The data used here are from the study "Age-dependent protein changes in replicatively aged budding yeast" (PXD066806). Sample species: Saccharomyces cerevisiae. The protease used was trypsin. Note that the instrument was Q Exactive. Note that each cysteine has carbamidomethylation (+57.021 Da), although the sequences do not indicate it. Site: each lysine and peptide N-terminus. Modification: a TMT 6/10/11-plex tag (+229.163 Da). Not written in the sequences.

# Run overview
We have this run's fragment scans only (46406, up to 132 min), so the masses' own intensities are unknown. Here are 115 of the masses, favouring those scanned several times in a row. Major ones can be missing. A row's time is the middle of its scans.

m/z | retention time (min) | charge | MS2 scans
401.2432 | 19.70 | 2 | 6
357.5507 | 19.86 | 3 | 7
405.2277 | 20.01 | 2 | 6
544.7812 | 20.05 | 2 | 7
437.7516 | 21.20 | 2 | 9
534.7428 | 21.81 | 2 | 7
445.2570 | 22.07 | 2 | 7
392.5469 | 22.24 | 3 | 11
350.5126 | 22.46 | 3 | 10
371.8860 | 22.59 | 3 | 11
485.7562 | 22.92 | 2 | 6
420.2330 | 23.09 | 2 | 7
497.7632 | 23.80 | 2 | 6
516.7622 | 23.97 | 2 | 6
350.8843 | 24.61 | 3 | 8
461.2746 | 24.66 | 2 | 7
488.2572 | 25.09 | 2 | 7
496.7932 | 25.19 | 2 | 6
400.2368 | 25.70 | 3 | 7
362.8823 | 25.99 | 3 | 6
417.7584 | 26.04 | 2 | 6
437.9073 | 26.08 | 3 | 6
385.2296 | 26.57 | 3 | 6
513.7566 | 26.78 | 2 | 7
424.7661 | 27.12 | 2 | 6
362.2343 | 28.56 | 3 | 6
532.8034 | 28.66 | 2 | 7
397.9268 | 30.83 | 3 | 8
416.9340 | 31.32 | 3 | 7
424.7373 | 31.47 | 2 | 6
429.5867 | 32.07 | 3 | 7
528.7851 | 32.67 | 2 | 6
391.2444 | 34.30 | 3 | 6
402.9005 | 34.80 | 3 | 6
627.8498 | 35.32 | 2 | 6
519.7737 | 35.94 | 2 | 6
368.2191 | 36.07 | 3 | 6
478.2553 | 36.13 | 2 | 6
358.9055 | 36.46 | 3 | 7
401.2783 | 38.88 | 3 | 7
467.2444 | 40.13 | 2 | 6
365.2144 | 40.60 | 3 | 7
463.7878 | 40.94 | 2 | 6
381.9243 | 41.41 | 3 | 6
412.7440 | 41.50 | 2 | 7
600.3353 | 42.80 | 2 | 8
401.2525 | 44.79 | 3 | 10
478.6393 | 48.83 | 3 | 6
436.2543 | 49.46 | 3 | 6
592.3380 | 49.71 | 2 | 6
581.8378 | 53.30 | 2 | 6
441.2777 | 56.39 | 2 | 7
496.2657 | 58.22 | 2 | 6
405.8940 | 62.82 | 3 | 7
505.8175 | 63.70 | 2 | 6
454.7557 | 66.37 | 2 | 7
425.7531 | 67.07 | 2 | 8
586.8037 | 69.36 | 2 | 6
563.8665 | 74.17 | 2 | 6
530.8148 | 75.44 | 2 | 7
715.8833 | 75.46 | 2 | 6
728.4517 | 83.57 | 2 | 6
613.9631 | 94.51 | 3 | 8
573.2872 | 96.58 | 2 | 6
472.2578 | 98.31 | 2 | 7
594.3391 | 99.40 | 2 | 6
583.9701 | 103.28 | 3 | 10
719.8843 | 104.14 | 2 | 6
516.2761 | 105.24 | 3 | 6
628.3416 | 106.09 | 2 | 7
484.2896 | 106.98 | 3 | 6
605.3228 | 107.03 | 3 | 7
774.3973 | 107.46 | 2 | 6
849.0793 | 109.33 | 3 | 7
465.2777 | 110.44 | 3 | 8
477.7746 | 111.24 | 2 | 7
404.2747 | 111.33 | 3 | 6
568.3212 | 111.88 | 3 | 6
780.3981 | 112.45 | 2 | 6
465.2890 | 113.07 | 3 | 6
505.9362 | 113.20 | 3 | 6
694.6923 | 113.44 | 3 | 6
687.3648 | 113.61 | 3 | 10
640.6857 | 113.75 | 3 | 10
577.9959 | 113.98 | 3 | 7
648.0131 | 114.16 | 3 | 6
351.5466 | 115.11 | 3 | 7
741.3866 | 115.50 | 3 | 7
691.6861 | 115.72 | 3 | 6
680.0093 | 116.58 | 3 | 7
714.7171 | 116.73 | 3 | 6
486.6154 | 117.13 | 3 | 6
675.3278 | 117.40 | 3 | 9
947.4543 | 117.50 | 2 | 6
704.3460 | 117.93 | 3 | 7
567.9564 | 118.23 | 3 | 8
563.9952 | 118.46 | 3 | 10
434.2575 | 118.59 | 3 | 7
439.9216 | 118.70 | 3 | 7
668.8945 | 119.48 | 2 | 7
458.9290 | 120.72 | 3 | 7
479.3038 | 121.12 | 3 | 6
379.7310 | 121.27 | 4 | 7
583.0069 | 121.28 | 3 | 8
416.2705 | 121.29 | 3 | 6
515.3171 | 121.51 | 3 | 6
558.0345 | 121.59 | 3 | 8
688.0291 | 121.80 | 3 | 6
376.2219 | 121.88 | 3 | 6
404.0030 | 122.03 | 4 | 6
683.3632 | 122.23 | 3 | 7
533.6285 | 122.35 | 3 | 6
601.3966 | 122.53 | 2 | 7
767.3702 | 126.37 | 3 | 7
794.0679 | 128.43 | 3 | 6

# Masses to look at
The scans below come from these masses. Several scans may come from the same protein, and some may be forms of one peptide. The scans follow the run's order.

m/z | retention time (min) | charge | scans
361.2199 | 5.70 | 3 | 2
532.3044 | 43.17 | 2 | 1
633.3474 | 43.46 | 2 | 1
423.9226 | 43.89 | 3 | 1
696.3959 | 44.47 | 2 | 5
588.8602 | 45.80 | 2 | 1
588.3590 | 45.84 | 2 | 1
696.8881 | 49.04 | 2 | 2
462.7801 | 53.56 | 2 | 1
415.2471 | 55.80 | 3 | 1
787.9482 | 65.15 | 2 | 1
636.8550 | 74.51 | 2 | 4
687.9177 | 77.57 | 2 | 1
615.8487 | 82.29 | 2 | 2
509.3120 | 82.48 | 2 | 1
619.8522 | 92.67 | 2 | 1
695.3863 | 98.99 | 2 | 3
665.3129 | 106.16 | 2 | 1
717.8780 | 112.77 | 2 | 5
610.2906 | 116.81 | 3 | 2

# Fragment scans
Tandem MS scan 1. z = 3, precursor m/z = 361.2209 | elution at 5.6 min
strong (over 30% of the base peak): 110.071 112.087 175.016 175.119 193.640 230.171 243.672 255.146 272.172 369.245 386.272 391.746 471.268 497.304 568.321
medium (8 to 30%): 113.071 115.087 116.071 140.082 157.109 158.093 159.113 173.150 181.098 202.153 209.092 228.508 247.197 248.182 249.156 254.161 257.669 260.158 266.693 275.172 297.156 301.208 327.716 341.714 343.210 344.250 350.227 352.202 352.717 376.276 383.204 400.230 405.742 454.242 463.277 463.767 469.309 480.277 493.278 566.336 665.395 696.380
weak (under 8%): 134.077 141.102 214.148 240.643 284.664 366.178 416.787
Possible peptides:
1) RQPAQPR (confident, 99%)
Source protein: Large ribosomal subunit protein eL21A (RPL21A, Q02753) (or a close relative)
Ions assigned: y1 at 175.119, y2 at 272.172, y3 at 400.230, y4 at 471.268, y5 at 568.321, y5++ at 284.664, y6 at 696.380, b1 at 386.272, b1++ at 193.640, b2++ at 257.669, b4++ at 341.714, b5++ at 405.742, y1-H2O at 157.109, y1-NH3 at 158.093, y2-H2O at 254.161, y2-NH3 at 255.146, y3-NH3 at 383.204, y4-NH3 at 454.242, b2-NH3 at 497.304, b2-NH3++ at 249.156, b4-NH3 at 665.395, int. QPA at 297.156, imm(R-NH3) at 112.087, whole tag at 230.171

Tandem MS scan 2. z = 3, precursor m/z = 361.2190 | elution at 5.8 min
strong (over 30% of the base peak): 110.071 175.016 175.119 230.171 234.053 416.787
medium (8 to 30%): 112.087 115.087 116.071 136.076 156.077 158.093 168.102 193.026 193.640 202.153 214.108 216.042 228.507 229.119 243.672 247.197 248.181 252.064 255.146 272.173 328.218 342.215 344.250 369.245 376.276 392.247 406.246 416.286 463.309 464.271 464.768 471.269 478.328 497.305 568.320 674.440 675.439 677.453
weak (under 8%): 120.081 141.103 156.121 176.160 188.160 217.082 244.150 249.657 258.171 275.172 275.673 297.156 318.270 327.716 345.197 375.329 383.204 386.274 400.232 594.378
The same precursor as scan 1 and at about the same time. Recurring here: that scan's b1, b1++, y1, y2, y3, y4 and y5.
Possible peptides:
1) RQPAQPR (confident, 99%)
Source protein: Large ribosomal subunit protein eL21A (RPL21A, Q02753) (or a close relative)
Ions assigned: y1 at 175.119, y2 at 272.173, y3 at 400.232, y4 at 471.269, y5 at 568.320, b1 at 386.274, b1++ at 193.640, y1-NH3 at 158.093, y2-NH3 at 255.146, y3-NH3 at 383.204, b2-NH3 at 497.305, imm(R-NH3) at 112.087, whole tag at 230.171

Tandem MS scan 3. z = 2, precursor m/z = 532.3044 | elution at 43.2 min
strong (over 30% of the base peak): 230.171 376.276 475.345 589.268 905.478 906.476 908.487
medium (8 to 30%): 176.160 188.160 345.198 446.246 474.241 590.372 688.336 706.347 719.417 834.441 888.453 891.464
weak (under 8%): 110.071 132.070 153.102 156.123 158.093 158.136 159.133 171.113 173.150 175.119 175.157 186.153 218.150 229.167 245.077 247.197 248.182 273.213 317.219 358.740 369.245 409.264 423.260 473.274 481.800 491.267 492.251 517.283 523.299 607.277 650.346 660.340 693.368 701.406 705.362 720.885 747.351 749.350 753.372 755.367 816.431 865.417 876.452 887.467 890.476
Possible peptides: unknown

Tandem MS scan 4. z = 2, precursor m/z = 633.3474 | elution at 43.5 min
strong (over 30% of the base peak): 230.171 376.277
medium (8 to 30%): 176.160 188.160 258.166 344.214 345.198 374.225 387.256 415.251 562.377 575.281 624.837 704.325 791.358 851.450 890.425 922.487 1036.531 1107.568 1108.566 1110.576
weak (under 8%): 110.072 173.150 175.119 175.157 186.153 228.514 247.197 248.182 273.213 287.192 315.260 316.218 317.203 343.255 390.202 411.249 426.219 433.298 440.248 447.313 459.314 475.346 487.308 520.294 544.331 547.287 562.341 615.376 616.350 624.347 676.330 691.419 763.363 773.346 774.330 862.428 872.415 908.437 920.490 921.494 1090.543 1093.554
Possible peptides:
1) NACESVK (confident, 99%)
Source protein: Serine palmitoyltransferase 1 (LCB1, P25045)
Ions assigned: y1 at 376.277, y2 at 475.346, y3 at 562.377, y4 at 691.419, y5 at 851.450, y6 at 922.487, b1 at 344.214, b2 at 415.251, b3 at 575.281, b4 at 704.325, b5 at 791.358, b6 at 890.425, b5-H2O at 773.346, b5-NH3 at 774.330, b6-H2O at 872.415, a1 at 316.218, a2 at 387.256, a3 at 547.287, a4 at 676.330, a5 at 763.363, a6 at 862.428, prec-H2O++ at 624.347, prec-NH3++ at 624.837, whole tag at 230.171

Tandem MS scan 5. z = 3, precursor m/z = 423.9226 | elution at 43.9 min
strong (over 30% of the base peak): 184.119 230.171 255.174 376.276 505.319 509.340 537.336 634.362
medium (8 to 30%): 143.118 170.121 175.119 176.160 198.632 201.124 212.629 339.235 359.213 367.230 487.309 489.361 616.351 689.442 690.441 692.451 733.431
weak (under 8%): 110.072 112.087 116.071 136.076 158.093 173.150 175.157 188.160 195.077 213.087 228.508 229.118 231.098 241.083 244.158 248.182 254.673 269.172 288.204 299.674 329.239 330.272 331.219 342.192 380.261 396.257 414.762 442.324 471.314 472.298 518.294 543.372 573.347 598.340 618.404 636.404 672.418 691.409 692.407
Possible peptides:
1) HGIVEEK (confident, 99%)
Source protein: Translationally-controlled tumor protein homolog (TMA19, P35691)
Ions assigned: y1 at 376.276, y2 at 505.319, y3 at 634.362, y4 at 733.431, b1 at 367.230, b1++ at 184.119, b2++ at 212.629, b3 at 537.336, b3++ at 269.172, b4 at 636.404, y2-H2O at 487.309, y2-H2O++ at 244.158, y3-H2O at 616.351, a1 at 339.235, a2 at 396.257, a3 at 509.340, int. VE-CO at 201.124, int. VE at 229.118, imm(H) at 110.072, whole tag at 230.171

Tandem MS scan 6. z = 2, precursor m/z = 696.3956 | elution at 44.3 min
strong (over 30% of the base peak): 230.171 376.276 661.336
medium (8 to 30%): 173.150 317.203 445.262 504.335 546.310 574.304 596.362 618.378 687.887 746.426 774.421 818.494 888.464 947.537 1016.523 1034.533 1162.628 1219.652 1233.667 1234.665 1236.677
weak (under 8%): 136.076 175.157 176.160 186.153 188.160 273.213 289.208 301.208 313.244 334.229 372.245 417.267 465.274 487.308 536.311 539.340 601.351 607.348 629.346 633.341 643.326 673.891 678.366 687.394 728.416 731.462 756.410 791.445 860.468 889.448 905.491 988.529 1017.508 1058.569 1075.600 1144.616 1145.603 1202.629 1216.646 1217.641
Possible peptides:
1) SQESINQK (confident, 99%)
Source protein: Large ribosomal subunit protein eL30 (RPL30, P14120)
Ions assigned: y1 at 376.276, y2 at 504.335, y3 at 618.378, y4 at 731.462, y5 at 818.494, y6 at 947.537, y7 at 1075.600, b1 at 317.203, b2 at 445.262, b3 at 574.304, b4 at 661.336, b5 at 774.421, b6 at 888.464, b7 at 1016.523, y2-NH3 at 487.308, y3-NH3 at 601.351, y7-NH3 at 1058.569, b4-H2O at 643.326, b5-H2O at 756.410, a1 at 289.208, a2 at 417.267, a3 at 546.310, a4 at 633.341, a5 at 746.426, a6 at 860.468, a7 at 988.529, prec-H2O++ at 687.394, prec-NH3++ at 687.887, whole tag at 230.171

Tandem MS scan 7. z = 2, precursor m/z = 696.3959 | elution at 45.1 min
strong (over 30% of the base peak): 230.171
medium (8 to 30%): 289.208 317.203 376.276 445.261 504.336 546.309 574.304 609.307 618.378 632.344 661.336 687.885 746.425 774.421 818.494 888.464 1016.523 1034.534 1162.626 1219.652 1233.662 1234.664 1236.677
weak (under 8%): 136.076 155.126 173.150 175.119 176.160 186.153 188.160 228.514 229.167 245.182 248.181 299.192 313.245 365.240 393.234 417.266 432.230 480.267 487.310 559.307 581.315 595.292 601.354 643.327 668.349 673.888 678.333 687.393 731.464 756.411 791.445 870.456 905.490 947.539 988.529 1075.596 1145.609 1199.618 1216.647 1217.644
The same precursor as scan 6. Shared peaks include that scan's b7, y1, y2, y3, y4, y5, y6 and y7.
Possible peptides:
1) SQESINQK (confident, 99%)
Source protein: Large ribosomal subunit protein eL30 (RPL30, P14120)
Ions assigned: y1 at 376.276, y2 at 504.336, y3 at 618.378, y4 at 731.464, y5 at 818.494, y6 at 947.539, y7 at 1075.596, b1 at 317.203, b2 at 445.261, b3 at 574.304, b4 at 661.336, b5 at 774.421, b6 at 888.464, b7 at 1016.523, y2-NH3 at 487.310, y3-NH3 at 601.354, b4-H2O at 643.327, b5-H2O at 756.411, b6-H2O at 870.456, a1 at 289.208, a2 at 417.266, a3 at 546.309, a5 at 746.425, a7 at 988.529, prec-H2O++ at 687.393, prec-NH3++ at 687.885, whole tag at 230.171

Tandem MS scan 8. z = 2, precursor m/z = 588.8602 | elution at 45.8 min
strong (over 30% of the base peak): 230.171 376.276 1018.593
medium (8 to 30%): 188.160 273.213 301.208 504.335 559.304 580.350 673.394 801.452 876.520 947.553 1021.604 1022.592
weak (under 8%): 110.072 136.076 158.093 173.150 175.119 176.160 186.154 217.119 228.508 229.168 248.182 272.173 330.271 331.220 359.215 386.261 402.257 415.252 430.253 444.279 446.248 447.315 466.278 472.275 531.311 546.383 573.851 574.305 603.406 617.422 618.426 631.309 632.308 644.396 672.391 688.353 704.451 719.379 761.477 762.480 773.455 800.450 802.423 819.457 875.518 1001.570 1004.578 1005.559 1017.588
Possible peptides:
1) ANGSIQK at M+1 (confident, 99%)
Source protein: Large ribosomal subunit protein eL21A (RPL21A, Q02753) (or a close relative)
Ions assigned: y1 at 376.276, y2 at 504.335, y3 at 617.422, y4 at 704.451, y5 at 761.477, y6 at 875.518, b1 at 301.208, b2 at 415.252, b3 at 472.275, b4 at 559.304, b5 at 672.391, b6 at 800.450, a1 at 273.213, a3 at 444.279, a4 at 531.311, a5 at 644.396, whole tag at 230.171, y3 iso1 at 618.426, b5 iso1 at 673.394, y5 iso1 at 762.480, b6 iso1 at 801.452, y6 iso1 at 876.520

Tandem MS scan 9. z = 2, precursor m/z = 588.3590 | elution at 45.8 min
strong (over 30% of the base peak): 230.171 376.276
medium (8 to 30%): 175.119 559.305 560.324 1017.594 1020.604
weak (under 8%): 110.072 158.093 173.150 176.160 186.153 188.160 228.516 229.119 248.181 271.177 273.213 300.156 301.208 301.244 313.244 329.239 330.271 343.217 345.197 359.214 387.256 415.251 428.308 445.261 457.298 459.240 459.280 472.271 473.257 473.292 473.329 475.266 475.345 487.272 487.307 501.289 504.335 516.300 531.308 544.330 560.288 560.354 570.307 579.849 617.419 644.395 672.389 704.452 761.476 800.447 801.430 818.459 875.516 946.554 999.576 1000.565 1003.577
Possible peptides:
1) ANGSIQK (confident, 99%)
Source protein: Large ribosomal subunit protein eL21A (RPL21A, Q02753) (or a close relative)
Ions assigned: y1 at 376.276, y2 at 504.335, y3 at 617.419, y4 at 704.452, y5 at 761.476, y6 at 875.516, b1 at 301.208, b2 at 415.251, b3 at 472.271, b4 at 559.305, b5 at 672.389, b6 at 800.447, y2-NH3 at 487.307, a1 at 273.213, a2 at 387.256, a4 at 531.308, a5 at 644.395, prec-NH3++ at 579.849, whole tag at 230.171

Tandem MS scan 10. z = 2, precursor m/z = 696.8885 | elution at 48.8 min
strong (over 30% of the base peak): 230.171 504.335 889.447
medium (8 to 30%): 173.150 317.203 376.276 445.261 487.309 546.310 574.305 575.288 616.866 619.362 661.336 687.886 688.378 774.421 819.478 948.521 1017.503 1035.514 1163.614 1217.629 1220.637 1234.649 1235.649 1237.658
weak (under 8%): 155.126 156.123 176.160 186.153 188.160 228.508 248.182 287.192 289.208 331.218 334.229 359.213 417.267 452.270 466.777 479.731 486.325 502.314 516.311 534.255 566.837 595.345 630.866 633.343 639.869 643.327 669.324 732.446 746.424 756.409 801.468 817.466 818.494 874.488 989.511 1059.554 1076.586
Against scan 7, the neutral mass is about 0.99 Da heavier. The peaks in common include that scan's b1, b2, b3, b4, b5, y1 and y2. Shifted by that mass: scan 7's b6 to 889.447, b7 to 1017.503, y3 to 619.362, y4 to 732.446, y5 to 819.478.
Possible peptides:
1) SQESIN(+0.98)QK (confident, 99%)
Source protein: Large ribosomal subunit protein eL30 (RPL30, P14120)
Ions assigned: y1 at 376.276, y2 at 504.335, y3 at 619.362, y4 at 732.446, y5 at 819.478, y6 at 948.521, y7 at 1076.586, b1 at 317.203, b2 at 445.261, b3 at 574.305, b4 at 661.336, b5 at 774.421, b6 at 889.447, b7 at 1017.503, y2-H2O at 486.325, y2-NH3 at 487.309, y5-H2O at 801.468, y7-NH3 at 1059.554, b4-H2O at 643.327, b5-H2O at 756.409, a1 at 289.208, a2 at 417.267, a3 at 546.310, a4 at 633.343, a5 at 746.424, a7 at 989.511, prec-H2O++ at 687.886, prec-NH3++ at 688.378, whole tag at 230.171

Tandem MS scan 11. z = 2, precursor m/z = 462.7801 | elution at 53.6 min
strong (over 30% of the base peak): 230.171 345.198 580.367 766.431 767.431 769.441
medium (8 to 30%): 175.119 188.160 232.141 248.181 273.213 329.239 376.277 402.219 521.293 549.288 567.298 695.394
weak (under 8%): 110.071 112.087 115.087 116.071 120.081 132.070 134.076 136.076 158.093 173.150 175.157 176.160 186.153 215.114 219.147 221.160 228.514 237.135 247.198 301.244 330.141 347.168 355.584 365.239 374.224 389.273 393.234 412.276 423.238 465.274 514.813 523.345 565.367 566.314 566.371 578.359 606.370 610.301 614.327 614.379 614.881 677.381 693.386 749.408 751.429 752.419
Possible peptides: no peptide assigned

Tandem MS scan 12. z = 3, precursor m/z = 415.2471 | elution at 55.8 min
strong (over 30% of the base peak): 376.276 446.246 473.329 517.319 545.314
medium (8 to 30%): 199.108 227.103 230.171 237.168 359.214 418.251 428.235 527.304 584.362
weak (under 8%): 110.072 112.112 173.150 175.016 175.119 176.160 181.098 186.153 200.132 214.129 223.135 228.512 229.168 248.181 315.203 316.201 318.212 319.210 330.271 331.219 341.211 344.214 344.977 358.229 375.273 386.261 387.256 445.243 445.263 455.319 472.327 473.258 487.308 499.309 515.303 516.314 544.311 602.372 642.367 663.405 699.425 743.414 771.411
Possible peptides:
1) TVDPEPK (tentative, 45%)
2) TDVPEPK (doubtful, 35%)
The peaks leave doubt about the order of one residue pair.
Source protein: ATPase expression protein 2, mitochondrial (AEP2, P22136), if the peptide is right
Ions assigned (first sequence): y1 at 376.276, y2 at 473.329, y2++ at 237.168, y3 at 602.372, y4 at 699.425, b1 at 331.219, b3 at 545.314, b4 at 642.367, b5 at 771.411, y2-H2O at 455.319, y3-H2O at 584.362, y4-H2O++ at 341.211, b3-H2O at 527.304, a3 at 517.319, a5 at 743.414, int. PE-CO at 199.108, int. PE at 227.103, whole tag at 230.171

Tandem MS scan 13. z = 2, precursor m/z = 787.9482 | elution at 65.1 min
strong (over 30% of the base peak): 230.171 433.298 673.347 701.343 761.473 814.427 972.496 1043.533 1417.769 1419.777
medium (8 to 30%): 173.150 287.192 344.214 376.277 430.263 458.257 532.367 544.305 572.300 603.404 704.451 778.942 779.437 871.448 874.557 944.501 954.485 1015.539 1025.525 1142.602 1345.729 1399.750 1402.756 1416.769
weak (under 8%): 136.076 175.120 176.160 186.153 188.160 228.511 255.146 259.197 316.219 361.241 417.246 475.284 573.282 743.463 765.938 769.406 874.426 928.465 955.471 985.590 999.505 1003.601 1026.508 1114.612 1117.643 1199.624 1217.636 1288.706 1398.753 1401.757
Possible peptides:
1) GGNNELGTAVGK (confident, 99%)
Source protein: Large ribosomal subunit protein eL30 (RPL30, P14120)
Ions assigned: y1 at 376.277, y2 at 433.298, y3 at 532.367, y4 at 603.404, y5 at 704.451, y6 at 761.473, y7 at 874.557, y8 at 1003.601, y9 at 1117.643, y11 at 1288.706, b1 at 287.192, b2 at 344.214, b3 at 458.257, b4 at 572.300, b5 at 701.343, b6 at 814.427, b7 at 871.448, b8 at 972.496, b9 at 1043.533, b10 at 1142.602, b11 at 1199.624, y6-H2O at 743.463, y8-H2O at 985.590, b8-H2O at 954.485, b8-NH3 at 955.471, b9-H2O at 1025.525, b9-NH3 at 1026.508, a1 at 259.197, a2 at 316.219, a3 at 430.263, a4 at 544.305, a5 at 673.347, a8 at 944.501, a9 at 1015.539, a10 at 1114.612, prec-H2O++ at 778.942, prec-NH3++ at 779.437, whole tag at 230.171

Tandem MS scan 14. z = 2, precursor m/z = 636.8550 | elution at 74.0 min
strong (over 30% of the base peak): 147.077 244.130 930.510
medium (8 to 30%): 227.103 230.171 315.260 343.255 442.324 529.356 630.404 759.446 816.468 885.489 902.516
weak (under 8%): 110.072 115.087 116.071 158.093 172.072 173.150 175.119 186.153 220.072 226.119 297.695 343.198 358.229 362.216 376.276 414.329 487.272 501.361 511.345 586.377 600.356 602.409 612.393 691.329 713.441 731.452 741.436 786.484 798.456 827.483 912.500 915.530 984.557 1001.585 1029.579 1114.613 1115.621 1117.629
Possible peptides:
1) IVSTEGNVPQ (confident, 99%)
Source protein: Large ribosomal subunit protein eL21A (RPL21A, Q02753) (or a close relative)
Ions assigned: y1 at 147.077, y2 at 244.130, y3 at 343.198, b1 at 343.255, b2 at 442.324, b3 at 529.356, b4 at 630.404, b5 at 759.446, b6 at 816.468, b7 at 930.510, b8 at 1029.579, y2-H2O at 226.119, y2-NH3 at 227.103, b3-H2O at 511.345, b4-H2O at 612.393, b5-H2O at 741.436, b6-H2O at 798.456, b7-H2O at 912.500, a1 at 315.260, a2 at 414.329, a3 at 501.361, a4 at 602.409, a5 at 731.452, a7 at 902.516, a8 at 1001.585, int. GN at 172.072, whole tag at 230.171

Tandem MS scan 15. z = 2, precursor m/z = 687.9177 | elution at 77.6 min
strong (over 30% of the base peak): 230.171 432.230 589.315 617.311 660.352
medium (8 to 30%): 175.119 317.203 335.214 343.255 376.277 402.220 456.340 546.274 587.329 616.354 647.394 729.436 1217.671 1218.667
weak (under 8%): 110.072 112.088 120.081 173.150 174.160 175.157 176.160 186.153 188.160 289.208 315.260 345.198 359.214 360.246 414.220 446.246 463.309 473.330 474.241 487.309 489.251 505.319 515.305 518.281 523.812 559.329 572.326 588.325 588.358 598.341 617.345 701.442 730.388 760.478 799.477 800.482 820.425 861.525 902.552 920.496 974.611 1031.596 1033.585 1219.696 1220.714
Possible peptides:
1) IIVEADEK (fairly confident, 90%)
Source protein: DNA-directed RNA polymerase III subunit RPC2 (RET1, P22276)
Ions assigned: y1 at 376.277, y2 at 505.319, y5 at 820.425, b1 at 343.255, b2 at 456.340, y2-H2O at 487.309, a1 at 315.260, whole tag at 230.171

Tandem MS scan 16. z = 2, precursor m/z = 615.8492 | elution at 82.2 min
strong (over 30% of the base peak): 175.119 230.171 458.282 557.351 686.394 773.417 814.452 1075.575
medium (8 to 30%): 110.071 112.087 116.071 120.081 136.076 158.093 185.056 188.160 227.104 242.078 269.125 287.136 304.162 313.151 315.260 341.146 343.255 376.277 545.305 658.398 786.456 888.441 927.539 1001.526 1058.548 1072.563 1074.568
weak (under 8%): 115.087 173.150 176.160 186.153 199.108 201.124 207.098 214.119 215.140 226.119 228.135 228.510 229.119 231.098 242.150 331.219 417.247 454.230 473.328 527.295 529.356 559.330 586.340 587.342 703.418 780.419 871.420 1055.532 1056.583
Possible peptides:
1) LDVEQLER (confident, 99%)
Source protein: N-glycosylation protein EOS1 (EOS1, P53938)
Ions assigned: y1 at 175.119, y2 at 304.162, y3 at 417.247, y4 at 545.305, y6 at 773.417, y7 at 888.441, b1 at 343.255, b2 at 458.282, b3 at 557.351, b4 at 686.394, b5 at 814.452, b6 at 927.539, b7 at 1056.583, y1-NH3 at 158.093, y2-NH3 at 287.136, y4-H2O at 527.295, y7-NH3 at 871.420, a1 at 315.260, a3 at 529.356, a4 at 658.398, a5 at 786.456, int. VE-CO at 201.124, int. VE at 229.119, int. QL at 242.150, imm(R-NH3) at 112.087, whole tag at 230.171

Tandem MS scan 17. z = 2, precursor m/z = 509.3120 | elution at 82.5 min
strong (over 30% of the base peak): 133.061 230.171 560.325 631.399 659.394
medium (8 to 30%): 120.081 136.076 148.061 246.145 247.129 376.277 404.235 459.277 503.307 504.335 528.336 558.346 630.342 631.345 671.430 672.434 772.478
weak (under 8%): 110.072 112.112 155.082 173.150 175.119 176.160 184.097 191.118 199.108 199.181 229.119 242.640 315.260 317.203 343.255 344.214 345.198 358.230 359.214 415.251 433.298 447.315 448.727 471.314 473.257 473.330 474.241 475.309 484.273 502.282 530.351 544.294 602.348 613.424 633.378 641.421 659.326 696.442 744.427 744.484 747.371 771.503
Possible peptides:
1) SSVGVIIN (confident, 99%)
Source protein: Large ribosomal subunit protein eL21A (RPL21A, Q02753) (or a close relative)
Ions assigned: y1 at 133.061, y2 at 246.145, b1 at 317.203, b2 at 404.235, b3 at 503.307, b4 at 560.325, b5 at 659.394, b6 at 772.478, y2-NH3 at 229.119, a3 at 475.309, a5 at 631.399, a6 at 744.484, whole tag at 230.171

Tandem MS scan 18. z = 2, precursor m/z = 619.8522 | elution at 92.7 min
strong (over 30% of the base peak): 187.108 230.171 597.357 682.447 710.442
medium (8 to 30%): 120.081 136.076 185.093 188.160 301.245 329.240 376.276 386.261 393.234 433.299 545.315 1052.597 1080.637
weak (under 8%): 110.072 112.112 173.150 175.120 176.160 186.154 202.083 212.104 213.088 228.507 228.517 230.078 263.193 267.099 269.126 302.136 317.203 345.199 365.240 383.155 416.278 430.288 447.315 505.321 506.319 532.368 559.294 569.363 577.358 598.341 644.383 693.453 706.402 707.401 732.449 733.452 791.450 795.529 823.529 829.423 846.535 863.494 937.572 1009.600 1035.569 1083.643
Possible peptides:
1) VGPNLINDPA (confident, 99%)
Source protein: U3 small nucleolar ribonucleoprotein protein IMP3 (IMP3, P32899)
Ions assigned: y2 at 187.108, y3 at 302.136, b1 at 329.240, b2 at 386.261, b4 at 597.357, b5 at 710.442, b6 at 823.529, b7 at 937.572, b8 at 1052.597, b8-NH3 at 1035.569, a1 at 301.245, a4 at 569.363, a5 at 682.447, a6 at 795.529, int. DP-CO at 185.093, int. ND-CO at 202.083, int. PN at 212.104, int. DP at 213.088, int. ND at 230.078, int. GPN at 269.126, whole tag at 230.171

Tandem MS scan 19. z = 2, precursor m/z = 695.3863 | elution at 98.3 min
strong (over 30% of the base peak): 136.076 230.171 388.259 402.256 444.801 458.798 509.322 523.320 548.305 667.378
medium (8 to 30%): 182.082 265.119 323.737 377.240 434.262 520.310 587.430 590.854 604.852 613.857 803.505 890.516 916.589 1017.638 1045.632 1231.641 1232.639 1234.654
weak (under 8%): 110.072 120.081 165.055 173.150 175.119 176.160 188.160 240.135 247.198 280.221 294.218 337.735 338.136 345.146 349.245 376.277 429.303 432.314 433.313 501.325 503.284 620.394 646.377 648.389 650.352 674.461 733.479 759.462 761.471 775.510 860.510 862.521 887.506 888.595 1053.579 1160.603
Possible peptides:
1) KSELEYY (confident, 99%)
Source protein: Large ribosomal subunit protein eL30 (RPL30, P14120)
Ions assigned: y1 at 182.082, y2 at 345.146, b1 at 587.430, b2 at 674.461, b3 at 803.505, b4 at 916.589, b4++ at 458.798, b5 at 1045.632, b5++ at 523.320, b6++ at 604.852, a3 at 775.510, a4 at 888.595, a5 at 1017.638, imm(Y) at 136.076, whole tag at 230.171

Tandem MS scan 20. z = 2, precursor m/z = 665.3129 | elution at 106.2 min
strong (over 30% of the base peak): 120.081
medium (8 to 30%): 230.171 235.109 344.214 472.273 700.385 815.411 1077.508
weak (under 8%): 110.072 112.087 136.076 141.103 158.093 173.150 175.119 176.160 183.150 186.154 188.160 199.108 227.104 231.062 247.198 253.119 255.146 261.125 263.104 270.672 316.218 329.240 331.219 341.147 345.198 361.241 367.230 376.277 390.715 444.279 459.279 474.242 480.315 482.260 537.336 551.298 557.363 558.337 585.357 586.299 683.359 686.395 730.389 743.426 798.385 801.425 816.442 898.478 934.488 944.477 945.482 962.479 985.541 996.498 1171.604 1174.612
Possible peptides:
1) NQIDDFDFS (confident, 99%)
Source protein: U3 small nucleolar ribonucleoprotein protein IMP3 (IMP3, P32899)
Ions assigned: y2 at 253.119, b1 at 344.214, b2 at 472.273, b3 at 585.357, b4 at 700.385, b5 at 815.411, b6 at 962.479, b7 at 1077.508, y2-H2O at 235.109, b4-NH3 at 683.359, b5-NH3 at 798.385, b6-H2O at 944.477, a1 at 316.218, a2 at 444.279, a3 at 557.363, a6 at 934.488, int. DD at 231.062, int. DF at 263.104, imm(F) at 120.081, whole tag at 230.171

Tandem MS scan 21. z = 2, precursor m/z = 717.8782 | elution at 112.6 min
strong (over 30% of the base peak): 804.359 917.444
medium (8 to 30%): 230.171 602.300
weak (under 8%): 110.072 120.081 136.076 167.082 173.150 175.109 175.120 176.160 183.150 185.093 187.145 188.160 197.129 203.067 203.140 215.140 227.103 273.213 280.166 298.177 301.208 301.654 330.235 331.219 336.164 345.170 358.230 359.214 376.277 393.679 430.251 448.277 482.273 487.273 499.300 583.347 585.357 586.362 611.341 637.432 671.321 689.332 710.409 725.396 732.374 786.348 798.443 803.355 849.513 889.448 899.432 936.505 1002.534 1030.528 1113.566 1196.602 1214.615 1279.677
Possible peptides:
1) EAGDSDILTTLA (confident, 99%)
Source protein: Large ribosomal subunit protein eL30 (RPL30, P14120)
Ions assigned: y2 at 203.140, b1 at 359.214, b2 at 430.251, b3 at 487.273, b4 at 602.300, b5 at 689.332, b6 at 804.359, b7 at 917.444, b8 at 1030.528, b5-H2O at 671.321, b6-H2O at 786.348, b7-H2O at 899.432, b9-H2O at 1113.566, b10-H2O at 1214.615, a1 at 331.219, a7 at 889.448, a8 at 1002.534, int. LT-CO at 187.145, int. LT-H2O at 197.129, int. DS at 203.067, int. LT at 215.140, whole tag at 230.171

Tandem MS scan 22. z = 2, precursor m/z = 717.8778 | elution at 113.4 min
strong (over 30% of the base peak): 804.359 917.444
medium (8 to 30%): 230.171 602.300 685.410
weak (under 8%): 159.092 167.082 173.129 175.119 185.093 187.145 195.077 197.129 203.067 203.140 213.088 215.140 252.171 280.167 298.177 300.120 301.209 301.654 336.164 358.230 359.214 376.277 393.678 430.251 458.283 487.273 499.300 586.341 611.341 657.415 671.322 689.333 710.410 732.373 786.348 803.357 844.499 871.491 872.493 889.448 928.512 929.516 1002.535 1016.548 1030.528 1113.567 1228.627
Same precursor as scan 21. The peaks in common include scan 21's b2, b3, b4, b5, b6, b7, b8 and y2.
Possible peptides:
1) EAGDSDILTTLA (confident, 99%)
Source protein: Large ribosomal subunit protein eL30 (RPL30, P14120)
Ions assigned: y2 at 203.140, b1 at 359.214, b2 at 430.251, b3 at 487.273, b4 at 602.300, b5 at 689.333, b6 at 804.359, b7 at 917.444, b8 at 1030.528, b5-H2O at 671.322, b6-H2O at 786.348, b9-H2O at 1113.567, a7 at 889.448, a8 at 1002.535, int. LT-CO at 187.145, int. LT-H2O at 197.129, int. DS at 203.067, int. LT at 215.140, whole tag at 230.171

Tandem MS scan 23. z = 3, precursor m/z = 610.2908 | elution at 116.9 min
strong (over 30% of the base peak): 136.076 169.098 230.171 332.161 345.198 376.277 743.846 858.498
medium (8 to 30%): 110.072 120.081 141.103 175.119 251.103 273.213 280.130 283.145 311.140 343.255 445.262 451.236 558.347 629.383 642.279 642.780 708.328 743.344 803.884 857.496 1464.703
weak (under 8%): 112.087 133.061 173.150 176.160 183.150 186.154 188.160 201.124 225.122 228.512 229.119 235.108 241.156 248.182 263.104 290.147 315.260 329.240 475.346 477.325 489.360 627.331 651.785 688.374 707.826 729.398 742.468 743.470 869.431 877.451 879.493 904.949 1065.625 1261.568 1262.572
Possible peptides: no peptide assigned

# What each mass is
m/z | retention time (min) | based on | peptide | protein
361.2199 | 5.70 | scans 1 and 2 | RQPAQPR | RPL21A (or a close relative)
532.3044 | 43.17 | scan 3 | no label | -
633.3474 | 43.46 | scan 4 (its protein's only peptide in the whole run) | NACESVK | LCB1 (rests on one peptide)
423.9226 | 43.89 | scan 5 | HGIVEEK | TMA19
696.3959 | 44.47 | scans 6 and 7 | SQESINQK | RPL30
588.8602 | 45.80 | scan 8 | ANGSIQK at M+1 | RPL21A (or a close relative)
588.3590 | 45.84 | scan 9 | ANGSIQK | RPL21A (or a close relative)
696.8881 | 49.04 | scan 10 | SQESIN(+0.98)QK | RPL30
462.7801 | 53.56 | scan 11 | no label | -
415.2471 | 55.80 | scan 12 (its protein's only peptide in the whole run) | TVDPEPK (only a guess) | AEP2, if the peptide is right (rests on one peptide)
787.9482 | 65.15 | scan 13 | GGNNELGTAVGK | RPL30
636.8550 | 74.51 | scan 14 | IVSTEGNVPQ | RPL21A (or a close relative)
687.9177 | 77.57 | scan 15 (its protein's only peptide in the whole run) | IIVEADEK | RET1 (rests on one peptide)
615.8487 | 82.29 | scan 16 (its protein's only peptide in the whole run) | LDVEQLER | EOS1 (rests on one peptide)
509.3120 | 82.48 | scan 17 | SSVGVIIN | RPL21A (or a close relative)
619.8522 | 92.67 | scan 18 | VGPNLINDPA | IMP3
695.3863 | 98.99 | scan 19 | KSELEYY | RPL30
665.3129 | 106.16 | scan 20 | NQIDDFDFS | IMP3
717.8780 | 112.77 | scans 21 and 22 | EAGDSDILTTLA | RPL30
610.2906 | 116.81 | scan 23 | no label | -

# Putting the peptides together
- Scans 1, 2, 8, 9, 14 and 17: 4 peptides of Large ribosomal subunit protein eL21A (RPL21A, Q02753). These scans cover residues 44-50, 70-77, 130-136 and 140-149 of its 160 residues. Each could also come from a close relative.
- Scans 6, 7, 10, 13, 19, 21 and 22: 4 peptides of Large ribosomal subunit protein eL30 (RPL30, P14120). These scans cover residues 6-13, 53-59, 72-83 and 94-105 of its 105 residues.
- Scans 18 and 20: 2 peptides of U3 small nucleolar ribonucleoprotein protein IMP3 (IMP3, P32899). These scans cover residues 138-147 and 175-183 of its 183 residues.